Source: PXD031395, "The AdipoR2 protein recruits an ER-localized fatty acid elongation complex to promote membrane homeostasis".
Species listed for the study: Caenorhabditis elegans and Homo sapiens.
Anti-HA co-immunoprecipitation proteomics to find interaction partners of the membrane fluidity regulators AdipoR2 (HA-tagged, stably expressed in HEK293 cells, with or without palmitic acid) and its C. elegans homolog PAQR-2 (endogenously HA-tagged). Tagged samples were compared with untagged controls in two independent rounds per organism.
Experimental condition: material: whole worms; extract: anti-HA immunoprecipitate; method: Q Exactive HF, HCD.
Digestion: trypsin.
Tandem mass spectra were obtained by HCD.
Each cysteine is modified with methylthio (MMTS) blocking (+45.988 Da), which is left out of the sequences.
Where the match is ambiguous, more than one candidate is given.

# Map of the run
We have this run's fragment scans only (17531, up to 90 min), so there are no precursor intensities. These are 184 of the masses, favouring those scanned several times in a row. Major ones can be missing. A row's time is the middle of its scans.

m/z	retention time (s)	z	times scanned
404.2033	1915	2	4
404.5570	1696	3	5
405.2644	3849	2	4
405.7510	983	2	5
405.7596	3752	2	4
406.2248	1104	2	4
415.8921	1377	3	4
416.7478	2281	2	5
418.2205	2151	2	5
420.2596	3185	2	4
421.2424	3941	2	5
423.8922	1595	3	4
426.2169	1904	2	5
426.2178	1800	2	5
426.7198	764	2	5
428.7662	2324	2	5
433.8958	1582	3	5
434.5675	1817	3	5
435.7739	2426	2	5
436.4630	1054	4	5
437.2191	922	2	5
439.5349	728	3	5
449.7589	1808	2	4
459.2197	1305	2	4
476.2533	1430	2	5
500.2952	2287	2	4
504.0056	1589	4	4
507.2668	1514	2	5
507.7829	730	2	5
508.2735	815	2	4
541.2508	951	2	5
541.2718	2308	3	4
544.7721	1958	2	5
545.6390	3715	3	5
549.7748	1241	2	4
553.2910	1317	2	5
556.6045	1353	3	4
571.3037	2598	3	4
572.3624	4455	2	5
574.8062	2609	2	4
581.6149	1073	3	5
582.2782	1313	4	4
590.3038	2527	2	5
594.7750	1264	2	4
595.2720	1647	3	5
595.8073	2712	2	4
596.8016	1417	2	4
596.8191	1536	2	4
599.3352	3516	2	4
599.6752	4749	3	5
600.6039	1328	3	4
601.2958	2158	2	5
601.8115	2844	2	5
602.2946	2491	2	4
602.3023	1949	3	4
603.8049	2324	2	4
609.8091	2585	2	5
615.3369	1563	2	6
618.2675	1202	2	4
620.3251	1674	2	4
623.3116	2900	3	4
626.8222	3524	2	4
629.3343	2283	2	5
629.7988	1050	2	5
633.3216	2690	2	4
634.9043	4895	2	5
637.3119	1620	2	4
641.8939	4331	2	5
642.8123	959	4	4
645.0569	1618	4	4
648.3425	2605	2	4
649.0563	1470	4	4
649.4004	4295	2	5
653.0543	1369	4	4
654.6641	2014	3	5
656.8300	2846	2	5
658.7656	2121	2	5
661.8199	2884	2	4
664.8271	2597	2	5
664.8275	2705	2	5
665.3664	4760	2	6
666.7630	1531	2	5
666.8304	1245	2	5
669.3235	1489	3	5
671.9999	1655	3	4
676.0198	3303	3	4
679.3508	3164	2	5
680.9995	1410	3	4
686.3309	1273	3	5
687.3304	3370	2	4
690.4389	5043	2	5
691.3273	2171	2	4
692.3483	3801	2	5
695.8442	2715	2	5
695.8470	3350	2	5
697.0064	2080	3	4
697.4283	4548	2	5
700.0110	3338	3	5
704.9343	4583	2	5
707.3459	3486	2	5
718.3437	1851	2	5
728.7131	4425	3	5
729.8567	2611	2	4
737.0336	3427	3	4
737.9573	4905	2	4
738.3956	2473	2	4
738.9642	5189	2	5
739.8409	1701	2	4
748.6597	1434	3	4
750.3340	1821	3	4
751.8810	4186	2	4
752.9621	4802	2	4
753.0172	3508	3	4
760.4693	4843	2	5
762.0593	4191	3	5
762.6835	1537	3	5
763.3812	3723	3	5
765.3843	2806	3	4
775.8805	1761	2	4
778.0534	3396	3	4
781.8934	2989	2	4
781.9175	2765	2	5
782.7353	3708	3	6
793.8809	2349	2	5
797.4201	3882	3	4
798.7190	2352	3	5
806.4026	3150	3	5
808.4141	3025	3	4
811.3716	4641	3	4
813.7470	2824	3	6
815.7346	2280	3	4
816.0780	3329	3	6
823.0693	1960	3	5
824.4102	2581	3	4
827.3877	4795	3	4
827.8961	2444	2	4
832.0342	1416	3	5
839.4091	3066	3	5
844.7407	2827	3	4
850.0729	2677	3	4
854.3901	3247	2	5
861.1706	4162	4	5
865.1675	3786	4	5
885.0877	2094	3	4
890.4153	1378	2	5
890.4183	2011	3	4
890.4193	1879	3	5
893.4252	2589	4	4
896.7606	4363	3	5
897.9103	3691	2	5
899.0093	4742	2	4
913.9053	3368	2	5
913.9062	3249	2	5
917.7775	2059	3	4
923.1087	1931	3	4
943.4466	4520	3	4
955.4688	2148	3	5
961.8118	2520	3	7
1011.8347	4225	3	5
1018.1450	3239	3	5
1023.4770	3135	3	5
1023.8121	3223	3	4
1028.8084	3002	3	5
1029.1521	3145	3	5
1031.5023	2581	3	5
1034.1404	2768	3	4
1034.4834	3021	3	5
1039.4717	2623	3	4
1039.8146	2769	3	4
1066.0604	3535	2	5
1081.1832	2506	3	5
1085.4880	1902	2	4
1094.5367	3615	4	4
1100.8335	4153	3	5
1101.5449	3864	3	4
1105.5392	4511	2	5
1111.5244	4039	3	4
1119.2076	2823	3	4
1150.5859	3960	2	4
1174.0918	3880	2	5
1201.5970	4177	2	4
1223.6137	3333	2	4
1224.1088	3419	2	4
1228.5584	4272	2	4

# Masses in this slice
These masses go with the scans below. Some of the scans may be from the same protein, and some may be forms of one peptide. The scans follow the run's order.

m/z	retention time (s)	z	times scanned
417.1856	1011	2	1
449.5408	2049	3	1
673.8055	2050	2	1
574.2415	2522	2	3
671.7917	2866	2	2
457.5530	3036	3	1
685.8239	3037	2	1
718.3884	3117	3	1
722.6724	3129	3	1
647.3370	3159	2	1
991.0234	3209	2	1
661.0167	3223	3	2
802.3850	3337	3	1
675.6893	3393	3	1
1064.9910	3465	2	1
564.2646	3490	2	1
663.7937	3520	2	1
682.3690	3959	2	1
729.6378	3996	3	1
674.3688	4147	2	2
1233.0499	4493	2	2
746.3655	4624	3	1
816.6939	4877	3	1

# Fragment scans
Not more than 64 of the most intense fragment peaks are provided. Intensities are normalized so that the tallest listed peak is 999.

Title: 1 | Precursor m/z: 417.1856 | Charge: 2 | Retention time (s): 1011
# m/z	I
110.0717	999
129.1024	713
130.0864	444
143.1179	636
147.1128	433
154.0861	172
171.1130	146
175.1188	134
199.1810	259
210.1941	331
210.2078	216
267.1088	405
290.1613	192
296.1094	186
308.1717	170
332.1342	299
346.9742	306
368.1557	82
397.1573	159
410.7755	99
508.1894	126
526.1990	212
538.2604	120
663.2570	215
Top candidate: GLHETCK
Certainty: firm
Next best: none found
Source protein: Small ribosomal subunit protein eS12 (rps-12, P49196, Caenorhabditis elegans)
Interpreted peaks: 147.1128 is y1; 296.1094 is y2; 397.1573 is y3; 526.1990 is y4; 663.2570 is y5; 332.1342 is y5 2+; 171.1130 is b2; 308.1717 is b3; 538.2604 is b5; 129.1024 is y1-H2O; 130.0864 is y1-NH3; 508.1894 is y4-H2O; 290.1613 is b3-H2O; 143.1179 is a2; 267.1088 is internal HE; 368.1557 is internal HET; 110.0717 is immonium H

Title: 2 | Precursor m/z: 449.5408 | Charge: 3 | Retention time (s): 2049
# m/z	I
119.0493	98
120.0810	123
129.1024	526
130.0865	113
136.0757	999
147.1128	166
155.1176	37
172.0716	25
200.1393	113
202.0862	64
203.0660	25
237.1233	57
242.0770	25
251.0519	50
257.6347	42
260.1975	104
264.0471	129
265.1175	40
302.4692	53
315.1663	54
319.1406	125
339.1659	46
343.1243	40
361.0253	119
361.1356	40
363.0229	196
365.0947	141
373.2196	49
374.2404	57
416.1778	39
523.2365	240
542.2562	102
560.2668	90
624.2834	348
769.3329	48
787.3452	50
Top candidate: AKDSGTYTCNIK
Certainty: firm
Next best: none found
Source protein: Disorganized muscle protein 1 (dim-1, Q18066, Caenorhabditis elegans)
Interpreted peaks: 147.1128 is y1; 260.1975 is y2; 374.2404 is y3; 523.2365 is y4; 624.2834 is y5; 787.3452 is y6; 200.1393 is b2; 315.1663 is b3; 560.2668 is b6; 129.1024 is y1-H2O; 130.0865 is y1-NH3; 769.3329 is y6-H2O; 542.2562 is b6-H2O; 203.0660 is internal DS; 237.1233 is internal TY-CO; 251.0519 is internal TC; 264.0471 is internal CN; 265.1175 is internal TY; 361.1356 is internal DSGT; 365.0947 is internal TCN; 136.0757 is immonium Y

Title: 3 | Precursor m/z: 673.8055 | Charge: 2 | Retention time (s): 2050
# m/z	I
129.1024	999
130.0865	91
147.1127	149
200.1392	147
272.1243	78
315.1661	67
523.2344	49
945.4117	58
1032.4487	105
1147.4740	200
The same neutral mass as scan 2, at another charge and at about the same time. Shared peaks include that scan's b2, b3, y1 and y4.
Top candidate: AKDSGTYTCNIK
Certainty: good
Next best: none found
Source protein: Disorganized muscle protein 1 (dim-1, Q18066, Caenorhabditis elegans)
Interpreted peaks: 147.1127 is y1; 523.2344 is y4; 945.4117 is y8; 1032.4487 is y9; 1147.4740 is y10; 200.1392 is b2; 315.1661 is b3; 129.1024 is y1-H2O; 130.0865 is y1-NH3; 272.1243 is b6-NH3 2+

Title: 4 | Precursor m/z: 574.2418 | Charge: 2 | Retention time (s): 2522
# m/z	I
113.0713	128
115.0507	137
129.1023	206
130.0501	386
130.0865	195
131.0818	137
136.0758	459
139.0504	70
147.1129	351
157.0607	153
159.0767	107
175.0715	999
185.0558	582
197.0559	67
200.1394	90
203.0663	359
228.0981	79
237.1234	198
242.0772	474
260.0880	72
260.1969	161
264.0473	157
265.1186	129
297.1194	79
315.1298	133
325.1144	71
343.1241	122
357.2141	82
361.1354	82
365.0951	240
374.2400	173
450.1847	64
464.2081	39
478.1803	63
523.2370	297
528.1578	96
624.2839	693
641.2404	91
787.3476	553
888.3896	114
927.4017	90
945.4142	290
Compared with scan 3, the neutral mass is about 199.13 Da lighter. Recurring here: scan 3's y1, y4 and y8.
Top candidate: DSGTYTCNIK
Certainty: firm
Next best: none found
Source protein: Disorganized muscle protein 1 (dim-1, Q18066, Caenorhabditis elegans)
Interpreted peaks: 147.1129 is y1; 260.1969 is y2; 374.2400 is y3; 523.2370 is y4; 624.2839 is y5; 787.3476 is y6; 888.3896 is y7; 945.4142 is y8; 203.0663 is b2; 260.0880 is b3; 361.1354 is b4; 129.1023 is y1-H2O; 130.0865 is y1-NH3; 357.2141 is y3-NH3; 927.4017 is y8-H2O; 464.2081 is y8-H2O 2+; 185.0558 is b2-H2O; 242.0772 is b3-H2O; 343.1241 is b4-H2O; 175.0715 is a2; 131.0818 is internal GT-CO; 159.0767 is internal GT; 237.1234 is internal TY-CO; 264.0473 is internal CN; 265.1186 is internal TY; 365.0951 is internal TCN; 478.1803 is internal TCNI; 528.1578 is internal YTCN; 136.0758 is immonium Y

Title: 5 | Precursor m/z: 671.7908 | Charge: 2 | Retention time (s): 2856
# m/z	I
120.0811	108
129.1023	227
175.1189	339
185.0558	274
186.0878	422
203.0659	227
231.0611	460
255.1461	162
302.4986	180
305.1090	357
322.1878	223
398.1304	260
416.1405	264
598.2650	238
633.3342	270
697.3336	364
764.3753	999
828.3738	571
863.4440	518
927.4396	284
Top candidate: DDGQVMVM[+15.9949]EFR
Certainty: firm
Next best: none found
Source protein: Disorganized muscle protein 1 (dim-1, Q18066, Caenorhabditis elegans)
Interpreted peaks: 175.1189 is y1; 322.1878 is y2; 598.2650 is y4; 697.3336 is y5; 828.3738 is y6; 927.4396 is y7; 231.0611 is b2; 416.1405 is b4; 633.3342 is y5-CH4SO; 764.3753 is y6-CH4SO; 863.4440 is y7-CH4SO; 398.1304 is b4-H2O; 203.0659 is a2; 186.0878 is internal GQ; 120.0811 is immonium F

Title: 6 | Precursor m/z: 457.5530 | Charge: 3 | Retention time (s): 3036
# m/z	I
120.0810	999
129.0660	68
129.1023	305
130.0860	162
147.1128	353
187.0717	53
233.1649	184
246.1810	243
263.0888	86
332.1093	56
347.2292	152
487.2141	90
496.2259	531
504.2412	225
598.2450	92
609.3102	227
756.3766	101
Top candidate: DKDAGQFICTVK
Certainty: firm
Next best: none found
Source protein: Disorganized muscle protein 1 (dim-1, Q18066, Caenorhabditis elegans)
Interpreted peaks: 147.1128 is y1; 246.1810 is y2; 347.2292 is y3; 496.2259 is y4; 609.3102 is y5; 756.3766 is y6; 487.2141 is b5; 129.1023 is y1-H2O; 130.0860 is y1-NH3; 598.2450 is b6-NH3; 129.0660 is internal AG; 187.0717 is internal DA; 263.0888 is internal IC; 120.0810 is immonium F

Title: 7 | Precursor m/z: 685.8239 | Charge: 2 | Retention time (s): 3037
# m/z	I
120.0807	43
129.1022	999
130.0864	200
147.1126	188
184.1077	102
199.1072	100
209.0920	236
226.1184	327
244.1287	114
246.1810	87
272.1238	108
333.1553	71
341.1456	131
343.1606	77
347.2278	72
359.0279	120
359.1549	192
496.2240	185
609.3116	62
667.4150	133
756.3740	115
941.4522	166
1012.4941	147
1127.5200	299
Same neutral mass as scan 6, in a different charge state and at about the same time. The peaks in common include that scan's y1, y2, y3, y4, y5 and y6.
Top candidate: DKDAGQFICTVK
Certainty: firm
Next best: none found
Source protein: Disorganized muscle protein 1 (dim-1, Q18066, Caenorhabditis elegans)
Interpreted peaks: 147.1126 is y1; 246.1810 is y2; 347.2278 is y3; 496.2240 is y4; 609.3116 is y5; 756.3740 is y6; 941.4522 is y8; 1012.4941 is y9; 1127.5200 is y10; 244.1287 is b2; 359.1549 is b3; 129.1022 is y1-H2O; 130.0864 is y1-NH3; 226.1184 is b2-H2O; 341.1456 is b3-H2O; 333.1553 is internal GQF; 120.0807 is immonium F

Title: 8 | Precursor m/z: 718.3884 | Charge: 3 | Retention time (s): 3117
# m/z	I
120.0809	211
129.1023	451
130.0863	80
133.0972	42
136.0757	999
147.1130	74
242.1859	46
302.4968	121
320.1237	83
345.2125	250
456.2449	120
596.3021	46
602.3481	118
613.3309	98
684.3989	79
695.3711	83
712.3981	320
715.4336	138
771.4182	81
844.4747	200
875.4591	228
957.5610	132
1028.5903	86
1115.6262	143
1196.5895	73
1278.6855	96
Top candidate: KLEAGNVYYSALEIKEPTK
Certainty: firm
Next best: none found
Source protein: Disorganized muscle protein 1 (dim-1, Q18066, Caenorhabditis elegans)
Interpreted peaks: 147.1130 is y1; 345.2125 is y3; 602.3481 is y5; 715.4336 is y6; 844.4747 is y7; 957.5610 is y8; 1028.5903 is y9; 1115.6262 is y10; 1278.6855 is y11; 242.1859 is b2; 613.3309 is b6; 712.3981 is b7; 875.4591 is b8; 1196.5895 is b11; 129.1023 is y1-H2O; 130.0863 is y1-NH3; 456.2449 is y4-H2O; 596.3021 is b6-NH3; 695.3711 is b7-NH3; 684.3989 is a7; 136.0757 is immonium Y

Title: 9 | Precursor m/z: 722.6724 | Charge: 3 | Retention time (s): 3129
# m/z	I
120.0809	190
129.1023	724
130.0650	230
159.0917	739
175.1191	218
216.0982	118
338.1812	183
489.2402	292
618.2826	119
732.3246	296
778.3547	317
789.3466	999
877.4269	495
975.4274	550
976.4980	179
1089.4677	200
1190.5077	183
Top candidate: KVVGCSSAVVTNWGNEEQGR
Certainty: firm
Next best: none found
Source protein: Small ribosomal subunit protein eS12 (rps-12, P49196, Caenorhabditis elegans)
Interpreted peaks: 175.1191 is y1; 489.2402 is y4; 618.2826 is y5; 732.3246 is y6; 789.3466 is y7; 975.4274 is y8; 1089.4677 is y9; 1190.5077 is y10; 778.3547 is b8; 877.4269 is b9; 976.4980 is b10; 216.0982 is internal TN; 159.0917 is immonium W

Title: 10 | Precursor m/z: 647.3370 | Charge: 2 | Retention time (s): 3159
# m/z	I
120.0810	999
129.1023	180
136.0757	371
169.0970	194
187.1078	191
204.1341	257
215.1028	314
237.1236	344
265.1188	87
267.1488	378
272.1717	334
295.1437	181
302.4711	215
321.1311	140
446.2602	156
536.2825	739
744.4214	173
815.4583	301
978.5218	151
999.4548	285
Top candidate: VDTYANALLEGK
Certainty: firm
Next best: none found
Source protein: KASH (Klarsicht/ANC-1/Syne Homology) Domain Protein (kdp-1, Q95PZ1, Caenorhabditis elegans)
Interpreted peaks: 204.1341 is y2; 446.2602 is y4; 744.4214 is y7; 815.4583 is y8; 978.5218 is y9; 215.1028 is b2; 129.1023 is y1-H2O; 187.1078 is a2; 136.0757 is immonium Y

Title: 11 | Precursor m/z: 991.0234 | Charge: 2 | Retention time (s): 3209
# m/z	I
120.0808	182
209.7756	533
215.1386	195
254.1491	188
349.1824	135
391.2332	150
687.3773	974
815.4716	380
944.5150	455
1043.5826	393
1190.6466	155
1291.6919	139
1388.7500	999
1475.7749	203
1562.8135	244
Top candidate: LTGFSSPTFVEKPQISSR
Certainty: firm
Next best: none found
Source protein: Disorganized muscle protein 1 (dim-1, Q18066, Caenorhabditis elegans)
Interpreted peaks: 349.1824 is y3; 687.3773 is y6; 815.4716 is y7; 944.5150 is y8; 1043.5826 is y9; 1190.6466 is y10; 1291.6919 is y11; 1388.7500 is y12; 1475.7749 is y13; 1562.8135 is y14; 215.1386 is b2; 254.1491 is b3-H2O; 120.0808 is immonium F

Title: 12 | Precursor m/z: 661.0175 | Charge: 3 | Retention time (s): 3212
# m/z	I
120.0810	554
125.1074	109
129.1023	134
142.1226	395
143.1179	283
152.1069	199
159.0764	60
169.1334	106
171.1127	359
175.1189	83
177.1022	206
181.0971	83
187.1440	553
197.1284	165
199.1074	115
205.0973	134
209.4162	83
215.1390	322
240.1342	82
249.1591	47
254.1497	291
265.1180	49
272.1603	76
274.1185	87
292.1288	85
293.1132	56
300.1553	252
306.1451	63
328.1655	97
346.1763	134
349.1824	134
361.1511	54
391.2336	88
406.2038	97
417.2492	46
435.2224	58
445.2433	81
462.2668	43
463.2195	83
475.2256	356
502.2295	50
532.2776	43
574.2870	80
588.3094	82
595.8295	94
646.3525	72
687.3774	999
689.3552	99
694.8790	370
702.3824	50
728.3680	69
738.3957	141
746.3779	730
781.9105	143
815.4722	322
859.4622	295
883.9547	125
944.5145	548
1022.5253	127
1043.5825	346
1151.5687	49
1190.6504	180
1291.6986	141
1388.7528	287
The same neutral mass as scan 11, at another charge and at about the same time. The peaks in common include scan 11's y3, y6, y7, y8, y9, y10, y11 and y12.
Top candidate: LTGFSSPTFVEKPQISSR
Certainty: firm
Next best: none found
Source protein: Disorganized muscle protein 1 (dim-1, Q18066, Caenorhabditis elegans)
Interpreted peaks: 175.1189 is y1; 349.1824 is y3; 462.2668 is y4; 687.3774 is y6; 815.4722 is y7; 944.5145 is y8; 1043.5825 is y9; 1190.6504 is y10; 595.8295 is y10 2+; 1291.6986 is y11; 646.3525 is y11 2+; 1388.7528 is y12; 694.8790 is y12 2+; 738.3957 is y13 2+; 781.9105 is y14 2+; 883.9547 is y16 2+; 215.1390 is b2; 272.1603 is b3; 445.2433 is y4-NH3; 197.1284 is b2-H2O; 254.1497 is b3-H2O; 187.1440 is a2; 159.0764 is internal TG; 171.1127 is internal PT-CO; 177.1022 is internal GF-CO; 181.0971 is internal PT-H2O; 199.1074 is internal PT; 205.0973 is internal GF; 274.1185 is internal GFS-H2O; 292.1288 is internal GFS; 306.1451 is internal TGF; 328.1655 is internal PTF-H2O; 346.1763 is internal PTF; 574.2870 is internal PTFVE; 702.3824 is internal PTFVEK; 120.0810 is immonium F

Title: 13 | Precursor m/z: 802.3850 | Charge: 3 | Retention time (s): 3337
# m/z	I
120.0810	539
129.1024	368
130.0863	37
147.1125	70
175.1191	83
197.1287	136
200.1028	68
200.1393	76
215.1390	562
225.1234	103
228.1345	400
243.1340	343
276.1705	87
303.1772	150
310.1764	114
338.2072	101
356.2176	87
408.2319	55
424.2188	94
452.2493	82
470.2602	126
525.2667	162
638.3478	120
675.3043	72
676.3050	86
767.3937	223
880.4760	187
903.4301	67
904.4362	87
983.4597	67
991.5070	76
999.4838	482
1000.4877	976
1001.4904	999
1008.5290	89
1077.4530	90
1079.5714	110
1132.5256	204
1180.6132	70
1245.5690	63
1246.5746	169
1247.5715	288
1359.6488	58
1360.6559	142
Top candidate: FKTNDEGNGNFTAQLELTNYK isolated at M+1
Certainty: firm
Next best: none found
Source protein: Disorganized muscle protein 1 (dim-1, Q18066, Caenorhabditis elegans)
Interpreted peaks: 147.1125 is y1; 310.1764 is y2; 424.2188 is y3; 525.2667 is y4; 638.3478 is y5; 767.3937 is y6; 880.4760 is y7; 1008.5290 is y8; 1079.5714 is y9; 1180.6132 is y10; 276.1705 is b2; 1077.4530 is b10; 129.1024 is y1-H2O; 130.0863 is y1-NH3; 991.5070 is y8-NH3; 338.2072 is internal LEL-H2O; 356.2176 is internal LEL; 120.0810 is immonium F

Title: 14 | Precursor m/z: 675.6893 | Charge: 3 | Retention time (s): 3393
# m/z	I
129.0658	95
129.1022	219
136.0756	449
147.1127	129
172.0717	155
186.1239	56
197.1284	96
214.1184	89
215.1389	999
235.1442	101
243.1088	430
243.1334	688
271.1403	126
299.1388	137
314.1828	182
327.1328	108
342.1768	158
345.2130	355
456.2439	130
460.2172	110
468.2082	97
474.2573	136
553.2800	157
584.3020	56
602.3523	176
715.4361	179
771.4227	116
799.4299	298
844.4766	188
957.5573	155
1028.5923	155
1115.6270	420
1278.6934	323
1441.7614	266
Compared with scan 8, the neutral mass is about 128.10 Da lighter. The peaks in common include scan 8's y3, y5, y6, y7, y8, y9, y10 and y11. Moved by the same mass: that scan's b7 to 584.3020 (b6 here).
Top candidate: LEAGNVYYSALEIKEPTK
Certainty: firm
Next best: none found
Source protein: Disorganized muscle protein 1 (dim-1, Q18066, Caenorhabditis elegans)
Interpreted peaks: 147.1127 is y1; 345.2130 is y3; 474.2573 is y4; 602.3523 is y5; 715.4361 is y6; 844.4766 is y7; 957.5573 is y8; 1028.5923 is y9; 1115.6270 is y10; 1278.6934 is y11; 1441.7614 is y12; 243.1334 is b2; 584.3020 is b6; 129.1022 is y1-H2O; 456.2439 is y4-H2O; 468.2082 is b5-NH3; 215.1389 is a2; 129.0658 is internal AG; 172.0717 is internal GN; 186.1239 is internal NV-CO; 214.1184 is internal NV; 243.1088 is internal AGN; 271.1403 is internal GNV; 299.1388 is internal YY-CO; 327.1328 is internal YY; 342.1768 is internal AGNV; 136.0756 is immonium Y

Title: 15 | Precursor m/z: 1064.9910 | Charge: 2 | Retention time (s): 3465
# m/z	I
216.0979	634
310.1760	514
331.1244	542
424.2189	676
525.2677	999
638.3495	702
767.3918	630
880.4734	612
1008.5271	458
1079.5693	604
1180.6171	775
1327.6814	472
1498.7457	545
Top candidate: TNDEGNGNFTAQLELTNYK
Certainty: firm
Next best: none found
Source protein: Disorganized muscle protein 1 (dim-1, Q18066, Caenorhabditis elegans)
Interpreted peaks: 310.1760 is y2; 424.2189 is y3; 525.2677 is y4; 638.3495 is y5; 767.3918 is y6; 880.4734 is y7; 1008.5271 is y8; 1079.5693 is y9; 1180.6171 is y10; 1327.6814 is y11; 1498.7457 is y13; 216.0979 is b2; 331.1244 is b3

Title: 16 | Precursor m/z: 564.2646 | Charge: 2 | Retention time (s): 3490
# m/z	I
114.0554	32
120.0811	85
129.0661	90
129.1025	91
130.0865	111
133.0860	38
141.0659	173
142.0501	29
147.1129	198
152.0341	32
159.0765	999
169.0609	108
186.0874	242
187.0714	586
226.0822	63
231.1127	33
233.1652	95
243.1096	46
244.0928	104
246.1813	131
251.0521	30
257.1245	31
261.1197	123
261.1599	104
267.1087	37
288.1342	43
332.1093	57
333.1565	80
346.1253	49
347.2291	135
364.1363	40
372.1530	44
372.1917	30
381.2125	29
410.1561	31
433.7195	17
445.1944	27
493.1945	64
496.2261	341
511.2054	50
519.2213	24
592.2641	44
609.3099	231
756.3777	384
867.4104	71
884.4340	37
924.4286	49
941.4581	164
Compared with scan 7, the neutral mass is about 243.12 Da lighter. Recurring here: scan 7's y1, y2, y3, y4, y5, y6 and y8.
Top candidate: DAGQFICTVK
Certainty: firm
Next best: none found
Source protein: Disorganized muscle protein 1 (dim-1, Q18066, Caenorhabditis elegans)
Interpreted peaks: 147.1129 is y1; 246.1813 is y2; 347.2291 is y3; 496.2261 is y4; 609.3099 is y5; 756.3777 is y6; 884.4340 is y7; 941.4581 is y8; 187.0714 is b2; 244.0928 is b3; 372.1530 is b4; 519.2213 is b5; 129.1025 is y1-H2O; 130.0865 is y1-NH3; 867.4104 is y7-NH3; 433.7195 is y7-H2O 2+; 924.4286 is y8-NH3; 169.0609 is b2-H2O; 226.0822 is b3-H2O; 159.0765 is a2; 129.0661 is internal AG; 186.0874 is internal GQ; 233.1652 is internal FI-CO; 251.0521 is internal CT; 257.1245 is internal AGQ; 261.1599 is internal FI; 333.1565 is internal GQF; 346.1253 is internal ICT-H2O; 364.1363 is internal ICT; 410.1561 is internal FIC; 511.2054 is internal FICT; 120.0811 is immonium F

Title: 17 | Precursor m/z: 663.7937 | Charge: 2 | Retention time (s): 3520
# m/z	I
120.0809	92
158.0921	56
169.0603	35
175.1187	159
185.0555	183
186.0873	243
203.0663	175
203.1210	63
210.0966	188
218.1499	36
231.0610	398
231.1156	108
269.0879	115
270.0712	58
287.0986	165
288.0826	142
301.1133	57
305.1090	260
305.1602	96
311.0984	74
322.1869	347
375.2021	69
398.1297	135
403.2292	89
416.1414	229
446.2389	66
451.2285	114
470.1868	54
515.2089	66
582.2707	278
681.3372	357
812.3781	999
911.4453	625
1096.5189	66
Relative to scan 5, the neutral mass is about 15.99 Da lighter. Shared peaks include that scan's b2, b4, y1 and y2. Shifted by that mass: that scan's y4 to 582.2707, y5 to 681.3372, y6 to 812.3781, y7 to 911.4453.
Top candidate: DDGQVMVMEFR
Certainty: firm
Next best: none found
Source protein: Disorganized muscle protein 1 (dim-1, Q18066, Caenorhabditis elegans)
Interpreted peaks: 175.1187 is y1; 322.1869 is y2; 451.2285 is y3; 582.2707 is y4; 681.3372 is y5; 812.3781 is y6; 911.4453 is y7; 1096.5189 is y9; 231.0610 is b2; 288.0826 is b3; 416.1414 is b4; 515.2089 is b5; 158.0921 is y1-NH3; 305.1602 is y2-NH3; 270.0712 is b3-H2O; 398.1297 is b4-H2O; 203.0663 is a2; 186.0873 is internal GQ; 203.1210 is internal VM-CO; 231.1156 is internal VM; 301.1133 is internal DGQ; 120.0809 is immonium F

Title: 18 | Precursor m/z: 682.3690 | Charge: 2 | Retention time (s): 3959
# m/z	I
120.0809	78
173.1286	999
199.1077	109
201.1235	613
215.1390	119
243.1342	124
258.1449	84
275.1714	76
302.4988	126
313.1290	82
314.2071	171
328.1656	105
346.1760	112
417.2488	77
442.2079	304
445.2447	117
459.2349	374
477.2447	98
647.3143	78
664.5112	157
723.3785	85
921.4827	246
Top candidate: SILEPTFVW[+15.9949]QK
Certainty: good
Next best: none found
Source protein: Disorganized muscle protein 1 (dim-1, Q18066, Caenorhabditis elegans)
Interpreted peaks: 275.1714 is y2; 477.2447 is y3; 723.3785 is y5; 921.4827 is y7; 201.1235 is b2; 314.2071 is b3; 258.1449 is y2-NH3; 459.2349 is y3-H2O; 173.1286 is a2; 199.1077 is internal PT; 215.1390 is internal LE-CO; 243.1342 is internal LE; 328.1656 is internal PTF-H2O; 346.1760 is internal PTF; 445.2447 is internal PTFV; 647.3143 is internal PTFVW[+15.9949]; 120.0809 is immonium F

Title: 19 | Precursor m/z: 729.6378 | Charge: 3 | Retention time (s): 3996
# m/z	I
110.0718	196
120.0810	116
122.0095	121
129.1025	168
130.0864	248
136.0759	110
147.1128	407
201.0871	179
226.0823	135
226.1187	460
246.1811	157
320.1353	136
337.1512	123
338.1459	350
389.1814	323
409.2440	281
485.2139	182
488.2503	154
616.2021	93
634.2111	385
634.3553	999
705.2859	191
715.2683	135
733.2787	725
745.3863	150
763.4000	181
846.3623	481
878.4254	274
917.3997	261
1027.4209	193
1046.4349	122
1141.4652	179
Top candidate: EAHFCVLAENCDEPQYVK
Certainty: firm
Next best: none found
Source protein: Small ribosomal subunit protein eS12 (rps-12, P49196, Caenorhabditis elegans)
Interpreted peaks: 147.1128 is y1; 246.1811 is y2; 409.2440 is y3; 634.3553 is y5; 763.4000 is y6; 878.4254 is y7; 1027.4209 is y8; 1141.4652 is y9; 201.0871 is b2; 338.1459 is b3; 485.2139 is b4; 634.2111 is b5; 733.2787 is b6; 846.3623 is b7; 917.3997 is b8; 1046.4349 is b9; 129.1025 is y1-H2O; 130.0864 is y1-NH3; 745.3863 is y6-H2O; 320.1353 is b3-H2O; 616.2021 is b5-H2O; 715.2683 is b6-H2O; 705.2859 is a6; 226.1187 is internal PQ; 389.1814 is internal PQY; 488.2503 is internal PQYV; 110.0718 is immonium H; 120.0810 is immonium F; 136.0759 is immonium Y

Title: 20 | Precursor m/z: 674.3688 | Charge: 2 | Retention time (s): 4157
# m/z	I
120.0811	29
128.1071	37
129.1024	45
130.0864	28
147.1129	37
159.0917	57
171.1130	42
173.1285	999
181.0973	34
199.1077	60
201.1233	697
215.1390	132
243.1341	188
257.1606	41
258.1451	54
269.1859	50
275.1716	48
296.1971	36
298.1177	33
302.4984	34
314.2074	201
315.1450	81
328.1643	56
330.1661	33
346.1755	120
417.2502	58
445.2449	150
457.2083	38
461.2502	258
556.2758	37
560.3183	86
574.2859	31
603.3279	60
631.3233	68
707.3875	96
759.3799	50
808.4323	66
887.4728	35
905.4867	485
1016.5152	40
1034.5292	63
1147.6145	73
Compared with scan 18, the neutral mass is about 16.00 Da lighter. The peaks in common include scan 18's b2, b3 and y2. Moved by the same mass: scan 18's y3 to 461.2502, y5 to 707.3875, y7 to 905.4867.
Top candidate: SILEPTFVWQK
Certainty: firm
Next best: none found
Source protein: Disorganized muscle protein 1 (dim-1, Q18066, Caenorhabditis elegans)
Interpreted peaks: 147.1129 is y1; 275.1716 is y2; 461.2502 is y3; 560.3183 is y4; 707.3875 is y5; 808.4323 is y6; 905.4867 is y7; 1034.5292 is y8; 1147.6145 is y9; 201.1233 is b2; 314.2074 is b3; 129.1024 is y1-H2O; 130.0864 is y1-NH3; 257.1606 is y2-H2O; 258.1451 is y2-NH3; 1016.5152 is y8-H2O; 296.1971 is b3-H2O; 173.1285 is a2; 171.1130 is internal PT-CO; 181.0973 is internal PT-H2O; 199.1077 is internal PT; 215.1390 is internal LE-CO; 243.1341 is internal LE; 315.1450 is internal WQ; 328.1643 is internal PTF-H2O; 346.1755 is internal PTF; 445.2449 is internal PTFV; 631.3233 is internal PTFVW; 759.3799 is internal PTFVWQ; 120.0811 is immonium F; 159.0917 is immonium W

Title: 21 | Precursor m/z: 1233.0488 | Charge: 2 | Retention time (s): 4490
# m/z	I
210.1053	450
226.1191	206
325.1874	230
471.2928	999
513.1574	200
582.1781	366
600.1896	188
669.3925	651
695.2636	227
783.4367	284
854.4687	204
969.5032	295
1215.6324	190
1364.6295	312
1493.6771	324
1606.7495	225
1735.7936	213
Top candidate: QNDDGSLELECFVDANPTPQVK
Certainty: good
Next best: none found
Source protein: Disorganized muscle protein 1 (dim-1, Q18066, Caenorhabditis elegans)
Interpreted peaks: 471.2928 is y4; 669.3925 is y6; 783.4367 is y7; 854.4687 is y8; 969.5032 is y9; 1215.6324 is y11; 1364.6295 is y12; 1493.6771 is y13; 1606.7495 is y14; 1735.7936 is y15; 513.1574 is b5-NH3; 600.1896 is b6-NH3; 226.1191 is internal PQ; 325.1874 is internal PQV

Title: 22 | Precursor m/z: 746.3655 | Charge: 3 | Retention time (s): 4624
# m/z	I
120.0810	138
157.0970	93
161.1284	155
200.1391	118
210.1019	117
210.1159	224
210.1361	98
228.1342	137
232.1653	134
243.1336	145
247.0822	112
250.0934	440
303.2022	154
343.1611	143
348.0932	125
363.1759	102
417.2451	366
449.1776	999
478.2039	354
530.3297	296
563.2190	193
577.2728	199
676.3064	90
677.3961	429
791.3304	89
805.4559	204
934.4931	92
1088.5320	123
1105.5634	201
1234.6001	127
Top candidate: unassigned

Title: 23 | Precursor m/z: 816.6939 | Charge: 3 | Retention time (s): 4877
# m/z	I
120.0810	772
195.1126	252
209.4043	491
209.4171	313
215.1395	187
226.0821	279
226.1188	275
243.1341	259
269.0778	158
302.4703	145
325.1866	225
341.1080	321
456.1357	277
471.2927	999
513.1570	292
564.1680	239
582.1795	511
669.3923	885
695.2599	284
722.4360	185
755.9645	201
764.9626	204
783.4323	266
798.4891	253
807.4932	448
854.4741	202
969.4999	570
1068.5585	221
Compared with scan 21, the neutral mass is about 17.02 Da lighter. Recurring here: scan 21's y4, y6, y7, y8 and y9.
Top candidate: [-17.0265]-QNDDGSLELECFVDANPTPQVK
Certainty: good
Next best: none found
Source protein: Disorganized muscle protein 1 (dim-1, Q18066, Caenorhabditis elegans)
Interpreted peaks: 471.2927 is y4; 669.3923 is y6; 783.4323 is y7; 854.4741 is y8; 969.4999 is y9; 1068.5585 is y10; 226.0821 is b2; 341.1080 is b3; 456.1357 is b4; 513.1570 is b5; 582.1795 is b6-H2O; 695.2599 is b7-H2O; 215.1395 is internal LE-CO; 226.1188 is internal PQ; 243.1341 is internal LE; 325.1866 is internal PQV; 120.0810 is immonium F

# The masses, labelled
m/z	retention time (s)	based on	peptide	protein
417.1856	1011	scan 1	GLHETCK	rps-12
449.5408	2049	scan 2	AKDSGTYTCNIK	dim-1
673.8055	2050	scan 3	AKDSGTYTCNIK	dim-1
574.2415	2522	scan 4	DSGTYTCNIK	dim-1
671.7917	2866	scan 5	DDGQVMVM[+15.9949]EFR	dim-1
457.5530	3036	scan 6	DKDAGQFICTVK	dim-1
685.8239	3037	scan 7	DKDAGQFICTVK	dim-1
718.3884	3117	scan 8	KLEAGNVYYSALEIKEPTK	dim-1
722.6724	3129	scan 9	KVVGCSSAVVTNWGNEEQGR	rps-12
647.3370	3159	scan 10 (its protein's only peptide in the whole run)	VDTYANALLEGK	kdp-1 (rests on one peptide)
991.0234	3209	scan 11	LTGFSSPTFVEKPQISSR	dim-1
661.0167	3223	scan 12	LTGFSSPTFVEKPQISSR	dim-1
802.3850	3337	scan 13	FKTNDEGNGNFTAQLELTNYK isolated at M+1	dim-1
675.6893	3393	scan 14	LEAGNVYYSALEIKEPTK	dim-1
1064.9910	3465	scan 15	TNDEGNGNFTAQLELTNYK	dim-1
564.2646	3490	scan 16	DAGQFICTVK	dim-1
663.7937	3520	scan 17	DDGQVMVMEFR	dim-1
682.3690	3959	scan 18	SILEPTFVW[+15.9949]QK	dim-1
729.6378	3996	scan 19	EAHFCVLAENCDEPQYVK	rps-12
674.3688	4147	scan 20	SILEPTFVWQK	dim-1
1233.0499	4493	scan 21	QNDDGSLELECFVDANPTPQVK	dim-1
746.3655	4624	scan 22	unknown	-
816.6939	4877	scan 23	[-17.0265]-QNDDGSLELECFVDANPTPQVK	dim-1

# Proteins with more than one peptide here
- Scans 1, 9 and 19: 3 peptides of Small ribosomal subunit protein eS12 (rps-12, P49196, Caenorhabditis elegans). These scans cover residues 42-48, 54-71 and 110-129 of its 140 residues.
- Scans 2, 3, 4, 5, 6, 7, 8, 11, 12, 13, 14, 15, 16, 17, 18, 20, 21 and 23: 12 peptides of Disorganized muscle protein 1 (dim-1, Q18066, Caenorhabditis elegans). These scans cover residues 333-354, 416-444, 447-457, 478-508 and 581-613 of its 640 residues.